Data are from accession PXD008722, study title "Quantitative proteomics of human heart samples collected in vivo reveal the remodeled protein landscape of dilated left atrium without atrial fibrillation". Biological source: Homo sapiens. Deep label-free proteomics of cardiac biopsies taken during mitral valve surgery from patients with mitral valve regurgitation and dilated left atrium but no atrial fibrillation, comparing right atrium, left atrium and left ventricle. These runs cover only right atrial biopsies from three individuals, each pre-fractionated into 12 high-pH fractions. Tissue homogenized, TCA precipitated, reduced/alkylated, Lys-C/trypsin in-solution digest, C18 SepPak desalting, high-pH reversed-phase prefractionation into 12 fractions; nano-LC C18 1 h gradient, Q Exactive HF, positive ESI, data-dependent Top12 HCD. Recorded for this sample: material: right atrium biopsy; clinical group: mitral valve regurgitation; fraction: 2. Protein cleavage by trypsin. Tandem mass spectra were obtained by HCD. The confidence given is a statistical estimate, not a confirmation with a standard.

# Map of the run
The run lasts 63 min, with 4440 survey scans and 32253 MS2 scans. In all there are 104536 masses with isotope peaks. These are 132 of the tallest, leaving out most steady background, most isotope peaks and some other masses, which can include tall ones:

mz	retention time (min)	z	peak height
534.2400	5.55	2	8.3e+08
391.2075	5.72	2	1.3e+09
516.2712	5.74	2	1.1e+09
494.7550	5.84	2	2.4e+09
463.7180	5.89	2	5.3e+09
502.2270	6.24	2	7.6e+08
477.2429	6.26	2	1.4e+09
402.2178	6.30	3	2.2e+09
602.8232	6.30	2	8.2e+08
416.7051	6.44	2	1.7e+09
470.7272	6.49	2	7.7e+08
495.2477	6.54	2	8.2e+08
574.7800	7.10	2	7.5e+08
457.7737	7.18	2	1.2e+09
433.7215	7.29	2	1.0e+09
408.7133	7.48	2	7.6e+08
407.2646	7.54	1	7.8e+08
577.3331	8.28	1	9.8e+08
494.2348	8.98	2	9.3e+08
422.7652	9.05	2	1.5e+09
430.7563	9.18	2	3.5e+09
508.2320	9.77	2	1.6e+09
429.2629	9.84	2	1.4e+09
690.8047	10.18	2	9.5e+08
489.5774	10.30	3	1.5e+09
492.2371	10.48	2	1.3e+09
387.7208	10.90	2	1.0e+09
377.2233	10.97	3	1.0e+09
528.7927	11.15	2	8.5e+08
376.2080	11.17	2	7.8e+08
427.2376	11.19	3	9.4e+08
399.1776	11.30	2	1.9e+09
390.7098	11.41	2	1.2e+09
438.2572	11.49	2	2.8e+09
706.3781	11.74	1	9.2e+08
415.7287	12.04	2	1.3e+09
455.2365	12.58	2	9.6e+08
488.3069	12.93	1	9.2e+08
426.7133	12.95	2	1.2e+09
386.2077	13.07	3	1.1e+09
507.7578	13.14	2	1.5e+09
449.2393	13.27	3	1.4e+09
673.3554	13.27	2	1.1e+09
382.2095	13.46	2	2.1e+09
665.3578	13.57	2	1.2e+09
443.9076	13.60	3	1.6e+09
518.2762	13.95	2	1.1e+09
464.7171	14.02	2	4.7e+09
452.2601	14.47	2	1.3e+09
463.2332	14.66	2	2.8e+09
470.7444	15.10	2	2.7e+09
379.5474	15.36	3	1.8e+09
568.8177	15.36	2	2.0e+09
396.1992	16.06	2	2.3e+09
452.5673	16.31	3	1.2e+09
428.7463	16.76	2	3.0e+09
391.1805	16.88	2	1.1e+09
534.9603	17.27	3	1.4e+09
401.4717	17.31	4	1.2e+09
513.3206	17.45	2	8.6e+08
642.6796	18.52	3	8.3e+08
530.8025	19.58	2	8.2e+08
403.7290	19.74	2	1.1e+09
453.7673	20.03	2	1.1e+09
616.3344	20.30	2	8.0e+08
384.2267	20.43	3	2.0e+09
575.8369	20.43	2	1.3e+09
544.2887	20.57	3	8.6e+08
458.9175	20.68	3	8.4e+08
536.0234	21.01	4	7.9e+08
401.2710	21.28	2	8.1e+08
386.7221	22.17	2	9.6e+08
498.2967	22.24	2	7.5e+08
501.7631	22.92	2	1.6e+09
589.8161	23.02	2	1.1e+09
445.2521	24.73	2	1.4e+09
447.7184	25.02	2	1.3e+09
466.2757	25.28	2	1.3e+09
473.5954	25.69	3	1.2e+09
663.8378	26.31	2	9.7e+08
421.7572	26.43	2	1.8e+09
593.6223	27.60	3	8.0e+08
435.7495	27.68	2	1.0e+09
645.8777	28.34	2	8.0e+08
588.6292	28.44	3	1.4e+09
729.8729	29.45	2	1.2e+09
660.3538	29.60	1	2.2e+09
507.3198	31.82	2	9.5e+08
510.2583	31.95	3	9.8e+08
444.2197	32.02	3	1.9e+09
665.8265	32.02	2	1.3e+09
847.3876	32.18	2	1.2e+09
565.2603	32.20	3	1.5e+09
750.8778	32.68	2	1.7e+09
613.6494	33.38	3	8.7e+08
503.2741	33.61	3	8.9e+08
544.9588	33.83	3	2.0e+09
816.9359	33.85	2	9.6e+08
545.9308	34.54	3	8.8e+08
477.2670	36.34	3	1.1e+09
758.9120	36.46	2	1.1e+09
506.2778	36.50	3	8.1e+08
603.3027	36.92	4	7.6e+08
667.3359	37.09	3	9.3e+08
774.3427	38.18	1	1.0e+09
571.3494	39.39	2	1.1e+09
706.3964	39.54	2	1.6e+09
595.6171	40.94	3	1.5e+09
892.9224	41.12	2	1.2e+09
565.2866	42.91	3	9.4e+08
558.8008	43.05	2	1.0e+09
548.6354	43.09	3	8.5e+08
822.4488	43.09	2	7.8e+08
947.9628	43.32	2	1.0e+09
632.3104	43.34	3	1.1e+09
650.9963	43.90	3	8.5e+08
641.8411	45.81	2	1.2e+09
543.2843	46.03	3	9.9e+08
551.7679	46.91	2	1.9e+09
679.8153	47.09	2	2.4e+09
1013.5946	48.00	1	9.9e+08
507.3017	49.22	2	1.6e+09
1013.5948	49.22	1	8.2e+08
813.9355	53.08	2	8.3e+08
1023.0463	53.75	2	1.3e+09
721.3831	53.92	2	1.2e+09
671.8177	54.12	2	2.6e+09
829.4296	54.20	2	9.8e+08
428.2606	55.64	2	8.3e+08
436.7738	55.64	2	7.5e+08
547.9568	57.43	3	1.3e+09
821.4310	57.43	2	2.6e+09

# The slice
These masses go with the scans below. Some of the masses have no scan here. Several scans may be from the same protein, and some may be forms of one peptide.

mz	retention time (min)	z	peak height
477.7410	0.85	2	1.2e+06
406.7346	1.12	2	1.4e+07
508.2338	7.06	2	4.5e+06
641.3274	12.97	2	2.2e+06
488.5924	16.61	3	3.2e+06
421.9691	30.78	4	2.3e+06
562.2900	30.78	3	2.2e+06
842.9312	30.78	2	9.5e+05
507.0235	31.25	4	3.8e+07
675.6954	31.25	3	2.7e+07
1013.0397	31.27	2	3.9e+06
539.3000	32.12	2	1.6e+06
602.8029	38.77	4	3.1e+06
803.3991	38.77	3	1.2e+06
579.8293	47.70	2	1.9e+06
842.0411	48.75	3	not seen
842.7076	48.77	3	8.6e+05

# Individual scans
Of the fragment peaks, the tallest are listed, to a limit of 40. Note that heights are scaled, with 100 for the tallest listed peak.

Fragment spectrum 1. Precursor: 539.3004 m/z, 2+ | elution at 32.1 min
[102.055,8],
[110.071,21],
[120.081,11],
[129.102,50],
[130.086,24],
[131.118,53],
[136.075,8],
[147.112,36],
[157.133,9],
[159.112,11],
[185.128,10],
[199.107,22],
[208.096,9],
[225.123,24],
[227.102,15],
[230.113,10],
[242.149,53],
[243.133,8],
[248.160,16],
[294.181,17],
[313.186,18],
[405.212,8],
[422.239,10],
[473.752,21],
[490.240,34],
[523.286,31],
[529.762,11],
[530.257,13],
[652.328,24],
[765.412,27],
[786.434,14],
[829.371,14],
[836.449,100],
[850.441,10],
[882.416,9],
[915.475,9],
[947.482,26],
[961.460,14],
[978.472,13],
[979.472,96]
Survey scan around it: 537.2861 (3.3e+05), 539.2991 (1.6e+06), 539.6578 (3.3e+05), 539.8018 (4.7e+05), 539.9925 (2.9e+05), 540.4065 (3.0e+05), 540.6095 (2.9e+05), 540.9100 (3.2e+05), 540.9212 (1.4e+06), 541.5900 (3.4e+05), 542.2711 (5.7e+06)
Candidate sequences:
1. LQALETQFK 99%
Protein: Single-pass membrane and coiled-coil domain-containing protein 1 (SMCO1, Q147U7)
Fragment annotation:
102.055 → Imm-E
120.081 → Imm-F
129.102 → y1-H2O
130.086 → y1-NH3
147.112 → y1
157.133 → internal AL-CO
185.128 → internal AL
225.123 → b2-NH3
230.113 → internal TQ
242.149 → b2
243.133 → internal LE
294.181 → y2
313.186 → b3
405.212 → y3-NH3
422.239 → y3
473.752 → y8-H2O++
523.286 → y4
652.328 → y5
765.412 → y6
836.449 → y7
947.482 → y8-NH3

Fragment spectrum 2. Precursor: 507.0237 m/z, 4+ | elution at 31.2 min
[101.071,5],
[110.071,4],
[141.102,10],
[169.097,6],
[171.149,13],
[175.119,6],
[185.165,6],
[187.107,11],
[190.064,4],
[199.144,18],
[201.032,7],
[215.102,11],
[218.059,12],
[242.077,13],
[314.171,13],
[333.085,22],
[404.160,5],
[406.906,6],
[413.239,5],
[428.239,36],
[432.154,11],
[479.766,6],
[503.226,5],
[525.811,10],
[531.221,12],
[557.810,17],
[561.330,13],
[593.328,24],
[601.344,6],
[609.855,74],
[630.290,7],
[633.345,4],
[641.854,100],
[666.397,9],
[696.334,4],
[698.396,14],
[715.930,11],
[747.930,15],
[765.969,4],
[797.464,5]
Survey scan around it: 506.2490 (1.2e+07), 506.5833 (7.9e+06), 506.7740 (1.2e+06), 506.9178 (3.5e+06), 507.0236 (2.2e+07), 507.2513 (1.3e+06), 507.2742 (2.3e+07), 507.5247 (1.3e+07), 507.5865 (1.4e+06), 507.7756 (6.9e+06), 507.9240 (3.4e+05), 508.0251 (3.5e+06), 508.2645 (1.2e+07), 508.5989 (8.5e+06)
Candidate sequences:
1. GC[Carbamidomethyl]DVVVIPAGVPRKPGM[Oxidation]TR 99%
Protein: Malate dehydrogenase, mitochondrial (MDH2, P40926)
Fragment annotation:
141.102 → internal PA-CO
169.097 → internal PA
171.149 → internal VV-CO
175.119 → y1
187.107 → internal DV-CO
190.064 → a2
199.144 → internal VV
215.102 → internal DV
218.059 → b2
314.171 → internal DVV
333.085 → b3
404.160 → a4
413.239 → internal DVVV
428.239 → y12+++
432.154 → b4
479.766 → y8++
503.226 → a5
525.811 → y10-CH4SO++
531.221 → b5
557.810 → y10++
561.330 → y11-CH4SO++
593.328 → y11++
609.855 → y12-CH4SO++
630.290 → b6
633.345 → y12-NH3++
641.854 → y12++
666.397 → y13-CH4SO++
698.396 → y13++
715.930 → y14-CH4SO++
747.930 → y14++
797.464 → y15++

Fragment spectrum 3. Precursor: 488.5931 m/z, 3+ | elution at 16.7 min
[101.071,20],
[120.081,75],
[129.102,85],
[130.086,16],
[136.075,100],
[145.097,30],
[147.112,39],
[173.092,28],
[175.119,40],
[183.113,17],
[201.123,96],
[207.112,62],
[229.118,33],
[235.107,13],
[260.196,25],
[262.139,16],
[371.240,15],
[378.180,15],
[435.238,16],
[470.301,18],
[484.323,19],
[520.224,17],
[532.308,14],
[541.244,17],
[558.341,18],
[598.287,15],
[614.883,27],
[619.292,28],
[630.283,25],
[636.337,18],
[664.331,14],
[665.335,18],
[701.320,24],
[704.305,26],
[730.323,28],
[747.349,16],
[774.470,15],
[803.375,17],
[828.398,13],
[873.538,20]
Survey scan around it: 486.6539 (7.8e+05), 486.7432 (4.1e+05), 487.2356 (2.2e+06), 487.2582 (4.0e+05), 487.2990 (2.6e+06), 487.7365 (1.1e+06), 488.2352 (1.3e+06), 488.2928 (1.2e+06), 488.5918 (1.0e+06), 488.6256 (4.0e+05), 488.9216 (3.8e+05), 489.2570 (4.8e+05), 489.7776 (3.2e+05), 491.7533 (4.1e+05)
Candidate sequences:
1. KNRETASELLM[Oxidation]R 60%
Protein: Spectrin beta chain, non-erythrocytic 1 (SPTBN1, Q01082), if the peptide is right
Fragment annotation:
175.119 → y1
371.240 → y3-CH4SO
435.238 → y3
484.323 → y4-CH4SO
636.337 → b11-H2O++

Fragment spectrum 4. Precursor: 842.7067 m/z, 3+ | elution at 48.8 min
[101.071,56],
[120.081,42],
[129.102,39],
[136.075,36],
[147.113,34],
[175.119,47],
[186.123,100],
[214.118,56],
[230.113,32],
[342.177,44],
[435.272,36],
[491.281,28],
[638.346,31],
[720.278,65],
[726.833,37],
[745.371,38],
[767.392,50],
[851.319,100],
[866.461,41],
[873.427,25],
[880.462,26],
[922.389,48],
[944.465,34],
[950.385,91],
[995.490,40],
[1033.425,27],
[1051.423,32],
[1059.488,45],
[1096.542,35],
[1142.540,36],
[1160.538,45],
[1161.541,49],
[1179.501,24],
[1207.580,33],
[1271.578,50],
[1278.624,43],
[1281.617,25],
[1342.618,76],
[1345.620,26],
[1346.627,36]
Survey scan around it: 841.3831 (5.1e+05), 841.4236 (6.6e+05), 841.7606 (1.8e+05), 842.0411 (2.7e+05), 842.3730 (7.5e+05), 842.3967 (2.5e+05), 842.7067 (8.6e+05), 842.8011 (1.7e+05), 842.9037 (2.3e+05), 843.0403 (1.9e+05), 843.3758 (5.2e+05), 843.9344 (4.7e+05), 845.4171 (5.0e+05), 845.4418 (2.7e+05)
Candidate sequences:
1. MRDMGEMVTQGQTDAQYM[Oxidation]FLR at M+2 98%
Protein: Spectrin beta chain, non-erythrocytic 1 (SPTBN1, Q01082)
Fragment annotation:
101.071 → Imm-Q
120.081 → Imm-F
136.075 → Imm-Y
175.119 → y1
230.113 → internal TQ
435.272 → y3
720.278 → b6
745.371 → y5
851.319 → b7
873.427 → y6
880.462 → y7-CH4SO
922.389 → a8
944.465 → y7
950.385 → b8
995.490 → y8-CH4SO
1033.425 → b9-H2O
1051.423 → b9
1059.488 → y8
1096.542 → y9-CH4SO
1142.540 → y9-H2O
1160.538 → y9
1161.541 → y9 iso1
1179.501 → b10
1271.578 → y10-NH3
1281.617 → y11-CH4SO
1345.620 → y11
1346.627 → y11 iso1

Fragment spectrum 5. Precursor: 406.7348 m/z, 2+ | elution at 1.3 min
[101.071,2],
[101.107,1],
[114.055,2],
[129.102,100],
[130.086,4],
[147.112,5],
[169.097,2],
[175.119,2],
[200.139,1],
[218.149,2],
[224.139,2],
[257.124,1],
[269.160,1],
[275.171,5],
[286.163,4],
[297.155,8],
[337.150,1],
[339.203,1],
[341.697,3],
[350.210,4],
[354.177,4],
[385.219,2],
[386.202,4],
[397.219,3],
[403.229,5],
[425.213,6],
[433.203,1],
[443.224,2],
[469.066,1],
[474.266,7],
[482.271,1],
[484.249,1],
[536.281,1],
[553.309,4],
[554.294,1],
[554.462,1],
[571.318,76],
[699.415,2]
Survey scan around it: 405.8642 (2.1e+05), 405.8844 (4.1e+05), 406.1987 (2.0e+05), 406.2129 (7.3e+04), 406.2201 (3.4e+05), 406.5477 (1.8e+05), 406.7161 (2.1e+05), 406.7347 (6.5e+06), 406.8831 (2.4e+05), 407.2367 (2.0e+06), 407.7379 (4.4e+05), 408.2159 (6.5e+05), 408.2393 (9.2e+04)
Candidate sequences:
1. [Acetyl]-AKPAQGAK 99%
Protein: Annexin A6 (ANXA6, P08133)
Fragment annotation:
101.071 → Imm-Q
101.107 → Imm-K
114.055 → b1
129.102 → y1-H2O
130.086 → y1-NH3
147.112 → y1
169.097 → internal PA
200.139 → y2-H2O
218.149 → y2
224.139 → b2-H2O
257.124 → internal AQG
275.171 → y3
286.163 → y6++
297.155 → internal PAQ
339.203 → b3
341.697 → y7-NH3++
350.210 → y7++
354.177 → internal PAQG
385.219 → y4-H2O
386.202 → y4-NH3
403.229 → y4
425.213 → internal PAQGA
474.266 → y5
554.294 → y6-NH3
571.318 → y6
699.415 → y7

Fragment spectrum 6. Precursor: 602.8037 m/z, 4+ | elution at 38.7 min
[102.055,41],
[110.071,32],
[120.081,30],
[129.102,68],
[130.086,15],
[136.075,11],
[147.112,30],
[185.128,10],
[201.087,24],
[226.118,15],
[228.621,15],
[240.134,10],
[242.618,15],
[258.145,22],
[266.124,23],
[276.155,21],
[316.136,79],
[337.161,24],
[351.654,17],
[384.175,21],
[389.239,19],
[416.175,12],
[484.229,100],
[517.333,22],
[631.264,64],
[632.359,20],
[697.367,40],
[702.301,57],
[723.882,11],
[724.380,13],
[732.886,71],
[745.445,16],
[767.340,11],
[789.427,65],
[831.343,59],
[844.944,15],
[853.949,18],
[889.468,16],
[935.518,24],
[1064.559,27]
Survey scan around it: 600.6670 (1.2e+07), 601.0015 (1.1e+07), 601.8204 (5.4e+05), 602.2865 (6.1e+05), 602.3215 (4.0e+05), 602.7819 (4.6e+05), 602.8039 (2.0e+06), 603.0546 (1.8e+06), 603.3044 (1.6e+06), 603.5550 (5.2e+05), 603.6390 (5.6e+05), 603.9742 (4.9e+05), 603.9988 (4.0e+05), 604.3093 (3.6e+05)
Candidate sequences:
1. HQAFM[Oxidation]AELASNKEW[Trp->Kynurenin]LDKIEK 90%
Protein: Spectrin beta chain, non-erythrocytic 1 (SPTBN1, Q01082)
Fragment annotation:
102.055 → Imm-E
110.071 → Imm-H
120.081 → Imm-F
129.102 → y1-H2O
130.086 → y1-NH3
147.112 → y1
185.128 → internal LA
201.087 → internal AE
242.618 → b4++
258.145 → y2-H2O
266.124 → b2
276.155 → y2
316.136 → b5++
337.161 → b3
351.654 → b6++
389.239 → y3
416.175 → b7++
484.229 → b4
517.333 → y4
631.264 → b5
632.359 → y5
697.367 → y11++
702.301 → b6
723.882 → y12-H2O++
724.380 → y12-NH3++
732.886 → y12++
745.445 → y6
767.340 → b7-CH4SO
789.427 → y13++
831.343 → b7
844.944 → y14-H2O++
853.949 → y14++
889.468 → y15++
935.518 → y7
1064.559 → y8

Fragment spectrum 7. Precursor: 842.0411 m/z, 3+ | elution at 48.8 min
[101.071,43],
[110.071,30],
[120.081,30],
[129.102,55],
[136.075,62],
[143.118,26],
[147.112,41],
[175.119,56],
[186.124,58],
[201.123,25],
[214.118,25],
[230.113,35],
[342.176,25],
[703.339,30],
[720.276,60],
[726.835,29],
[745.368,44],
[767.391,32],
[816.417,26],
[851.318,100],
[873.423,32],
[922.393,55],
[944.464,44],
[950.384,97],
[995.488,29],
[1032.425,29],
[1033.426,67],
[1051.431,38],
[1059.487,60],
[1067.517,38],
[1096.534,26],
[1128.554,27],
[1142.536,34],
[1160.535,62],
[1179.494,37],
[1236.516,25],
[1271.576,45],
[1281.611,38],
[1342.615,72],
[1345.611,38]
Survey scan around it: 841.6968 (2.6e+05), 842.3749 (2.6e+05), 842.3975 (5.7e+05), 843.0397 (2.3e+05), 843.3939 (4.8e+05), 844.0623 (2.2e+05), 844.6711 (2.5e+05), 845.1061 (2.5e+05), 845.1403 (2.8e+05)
Candidate sequences:
1. MRDMGEMVTQGQTDAQYM[Oxidation]FLR 99%
Protein: Spectrin beta chain, non-erythrocytic 1 (SPTBN1, Q01082)
Fragment annotation:
101.071 → Imm-Q
120.081 → Imm-F
136.075 → Imm-Y
175.119 → y1
201.123 → internal VT
230.113 → internal TQ
720.276 → b6
745.368 → y5
851.318 → b7
873.423 → y6
922.393 → a8
944.464 → y7
950.384 → b8
995.488 → y8-CH4SO
1033.426 → b9-H2O
1051.431 → b9
1059.487 → y8
1096.534 → y9-CH4SO
1142.536 → y9-H2O
1160.535 → y9
1179.494 → b10
1236.516 → b11
1271.576 → y10-NH3
1281.611 → y11-CH4SO
1345.611 → y11

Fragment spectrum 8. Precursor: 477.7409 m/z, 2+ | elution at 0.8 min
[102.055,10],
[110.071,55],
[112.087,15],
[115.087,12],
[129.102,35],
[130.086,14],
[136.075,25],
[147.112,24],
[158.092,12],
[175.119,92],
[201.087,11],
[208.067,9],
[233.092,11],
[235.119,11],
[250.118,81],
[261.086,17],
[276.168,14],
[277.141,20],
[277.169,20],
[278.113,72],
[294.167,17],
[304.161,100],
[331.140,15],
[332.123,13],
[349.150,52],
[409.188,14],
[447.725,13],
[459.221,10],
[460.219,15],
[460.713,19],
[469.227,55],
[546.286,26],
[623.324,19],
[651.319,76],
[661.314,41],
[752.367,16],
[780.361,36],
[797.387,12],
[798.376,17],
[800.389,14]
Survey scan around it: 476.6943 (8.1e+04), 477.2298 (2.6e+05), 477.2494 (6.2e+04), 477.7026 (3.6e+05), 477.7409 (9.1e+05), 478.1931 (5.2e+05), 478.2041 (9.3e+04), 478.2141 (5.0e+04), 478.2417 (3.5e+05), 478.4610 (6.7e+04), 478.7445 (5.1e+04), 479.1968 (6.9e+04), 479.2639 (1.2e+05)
Candidate sequences:
1. HRDLEER 95%
Protein: SR-related and CTD-associated factor 4 (SCAF4, O95104)
Fragment annotation:
102.055 → Imm-E
110.071 → Imm-H
112.087 → Imm-R-NH3
158.092 → y1-NH3
175.119 → y1
277.141 → b2-NH3
294.167 → b2
304.161 → y2
469.227 → parent-NH3++
546.286 → y4
623.324 → a5
651.319 → b5
661.314 → y5
752.367 → a6
780.361 → b6
800.389 → y6-NH3

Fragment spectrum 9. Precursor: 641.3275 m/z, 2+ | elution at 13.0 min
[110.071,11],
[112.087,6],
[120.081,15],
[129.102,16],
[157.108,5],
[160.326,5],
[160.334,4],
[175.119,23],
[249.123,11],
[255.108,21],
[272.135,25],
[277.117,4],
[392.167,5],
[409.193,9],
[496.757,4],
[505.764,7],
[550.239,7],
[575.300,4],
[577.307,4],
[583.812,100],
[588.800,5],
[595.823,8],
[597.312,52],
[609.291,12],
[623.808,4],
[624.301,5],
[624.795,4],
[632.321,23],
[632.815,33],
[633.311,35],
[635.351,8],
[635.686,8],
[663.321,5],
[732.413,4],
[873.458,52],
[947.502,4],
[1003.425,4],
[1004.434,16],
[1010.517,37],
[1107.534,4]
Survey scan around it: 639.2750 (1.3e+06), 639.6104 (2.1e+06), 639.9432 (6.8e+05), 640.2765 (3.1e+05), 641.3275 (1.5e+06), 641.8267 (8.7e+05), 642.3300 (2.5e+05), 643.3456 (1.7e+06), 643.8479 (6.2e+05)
Candidate sequences:
1. DRHPLLGSAC[Carbamidomethyl]R 99%
Protein: Perilipin-5 (PLIN5, Q00G26)
Fragment annotation:
110.071 → Imm-H
112.087 → Imm-R-NH3
157.108 → y1-H2O
175.119 → y1
255.108 → b2-NH3
272.135 → b2
392.167 → b3-NH3
409.193 → b3
496.757 → y9-H2O++
505.764 → y9++
550.239 → y5
575.300 → y10-NH3++
583.812 → y10++
632.321 → parent-H2O++
632.815 → parent-NH3++
633.311 → parent-NH3++ iso1
663.321 → y6
732.413 → b6
873.458 → y8
947.502 → b9
1010.517 → y9
1107.534 → b10

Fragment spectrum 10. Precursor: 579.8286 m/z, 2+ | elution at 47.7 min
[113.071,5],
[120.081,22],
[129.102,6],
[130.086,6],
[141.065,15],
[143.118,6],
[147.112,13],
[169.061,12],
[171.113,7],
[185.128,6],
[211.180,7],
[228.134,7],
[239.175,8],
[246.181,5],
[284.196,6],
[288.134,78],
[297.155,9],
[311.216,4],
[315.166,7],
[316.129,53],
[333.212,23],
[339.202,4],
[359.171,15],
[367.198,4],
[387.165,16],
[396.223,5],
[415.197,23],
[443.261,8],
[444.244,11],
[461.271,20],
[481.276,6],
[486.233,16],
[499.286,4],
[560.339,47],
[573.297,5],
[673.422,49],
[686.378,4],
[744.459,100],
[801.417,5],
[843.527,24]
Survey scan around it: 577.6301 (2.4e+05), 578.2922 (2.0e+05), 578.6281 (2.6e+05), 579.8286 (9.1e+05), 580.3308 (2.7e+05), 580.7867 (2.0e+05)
Candidate sequences:
1. D[Dehydrated]AFVAIVQSVK 85%
Protein: Annexin A6 (ANXA6, P08133)
Fragment annotation:
120.081 → Imm-F
129.102 → y1-H2O
130.086 → y1-NH3
141.065 → a2
143.118 → internal VA-CO
147.112 → y1
169.061 → b2
171.113 → internal VA
185.128 → internal AI
228.134 → internal VQ
246.181 → y2
284.196 → internal VAI
288.134 → a3
297.155 → internal VQS-H2O
315.166 → internal VQS
316.129 → b3
333.212 → y3
415.197 → b4
443.261 → y4-H2O
444.244 → y4-NH3
461.271 → y4
486.233 → b5
560.339 → y5
673.422 → y6
744.459 → y7
843.527 → y8

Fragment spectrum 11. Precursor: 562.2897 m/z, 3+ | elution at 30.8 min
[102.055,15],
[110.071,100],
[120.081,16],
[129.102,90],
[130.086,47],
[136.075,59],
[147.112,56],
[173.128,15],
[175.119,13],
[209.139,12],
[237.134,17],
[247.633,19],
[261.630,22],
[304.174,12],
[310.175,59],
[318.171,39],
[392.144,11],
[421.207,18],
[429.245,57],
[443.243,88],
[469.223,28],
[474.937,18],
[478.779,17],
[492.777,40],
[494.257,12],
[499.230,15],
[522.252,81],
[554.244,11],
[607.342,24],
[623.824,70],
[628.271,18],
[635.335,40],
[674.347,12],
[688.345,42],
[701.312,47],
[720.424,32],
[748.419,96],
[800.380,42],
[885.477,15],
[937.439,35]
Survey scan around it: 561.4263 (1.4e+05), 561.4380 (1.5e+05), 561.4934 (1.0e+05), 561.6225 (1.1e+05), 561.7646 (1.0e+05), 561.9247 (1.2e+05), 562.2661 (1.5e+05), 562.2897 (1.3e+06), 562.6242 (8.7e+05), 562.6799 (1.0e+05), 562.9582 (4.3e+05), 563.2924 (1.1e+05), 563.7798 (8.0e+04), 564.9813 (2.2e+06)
Candidate sequences:
1. NRNHLLHVFDEYK 99%
Protein: Annexin A4 (ANXA4, P09525)
Fragment annotation:
102.055 → Imm-E
110.071 → Imm-H
120.081 → Imm-F
129.102 → y1-H2O
130.086 → y1-NH3
136.075 → Imm-Y
147.112 → y1
209.139 → internal HV-CO
237.134 → internal HV
261.630 → b4++
310.175 → y2
318.171 → b5++
392.144 → internal FDE
421.207 → y3-H2O
443.243 → b7++
469.223 → y7++
492.777 → b8++
494.257 → a4
499.230 → internal HVFD
522.252 → b4
554.244 → y4
607.342 → a5
623.824 → b10++
635.335 → b5
688.345 → b11++
701.312 → y5
720.424 → a6
748.419 → b6
800.380 → y6
885.477 → b7
937.439 → y7

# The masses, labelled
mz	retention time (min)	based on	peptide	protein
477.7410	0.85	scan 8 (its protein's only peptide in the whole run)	HRDLEER	SCAF4 (rests on one peptide)
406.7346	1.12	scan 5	[Acetyl]-AKPAQGAK	ANXA6
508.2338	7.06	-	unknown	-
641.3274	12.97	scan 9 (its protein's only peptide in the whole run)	DRHPLLGSAC[Carbamidomethyl]R	PLIN5 (rests on one peptide)
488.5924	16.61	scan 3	KNRETASELLM[Oxidation]R (uncertain)	SPTBN1, if the peptide is right
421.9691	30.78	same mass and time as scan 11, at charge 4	NRNHLLHVFDEYK	ANXA4
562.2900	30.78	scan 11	NRNHLLHVFDEYK	ANXA4
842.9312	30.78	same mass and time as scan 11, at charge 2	NRNHLLHVFDEYK	ANXA4
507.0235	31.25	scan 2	GC[Carbamidomethyl]DVVVIPAGVPRKPGM[Oxidation]TR	MDH2
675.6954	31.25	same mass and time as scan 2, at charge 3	GC[Carbamidomethyl]DVVVIPAGVPRKPGM[Oxidation]TR	MDH2
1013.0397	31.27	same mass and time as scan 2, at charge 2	GC[Carbamidomethyl]DVVVIPAGVPRKPGM[Oxidation]TR	MDH2
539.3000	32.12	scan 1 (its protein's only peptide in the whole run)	LQALETQFK	SMCO1 (rests on one peptide)
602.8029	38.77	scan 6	HQAFM[Oxidation]AELASNKEW[Trp->Kynurenin]LDKIEK	SPTBN1
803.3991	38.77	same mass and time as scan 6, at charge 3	HQAFM[Oxidation]AELASNKEW[Trp->Kynurenin]LDKIEK	SPTBN1
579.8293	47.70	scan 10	D[Dehydrated]AFVAIVQSVK	ANXA6
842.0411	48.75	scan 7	MRDMGEMVTQGQTDAQYM[Oxidation]FLR	SPTBN1
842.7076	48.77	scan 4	MRDMGEMVTQGQTDAQYM[Oxidation]FLR at M+2	SPTBN1

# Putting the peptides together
- Scans 4, 6 and 7: 2 peptides of Spectrin beta chain, non-erythrocytic 1 (SPTBN1, Q01082). These scans cover residues 1121-1141 and 1316-1335 of its 2364 residues. Scan 3 may belong here too.
- Scans 5 and 10: 2 peptides of Annexin A6 (ANXA6, P08133). These scans cover residues 2-9 and 588-598 of its 673 residues.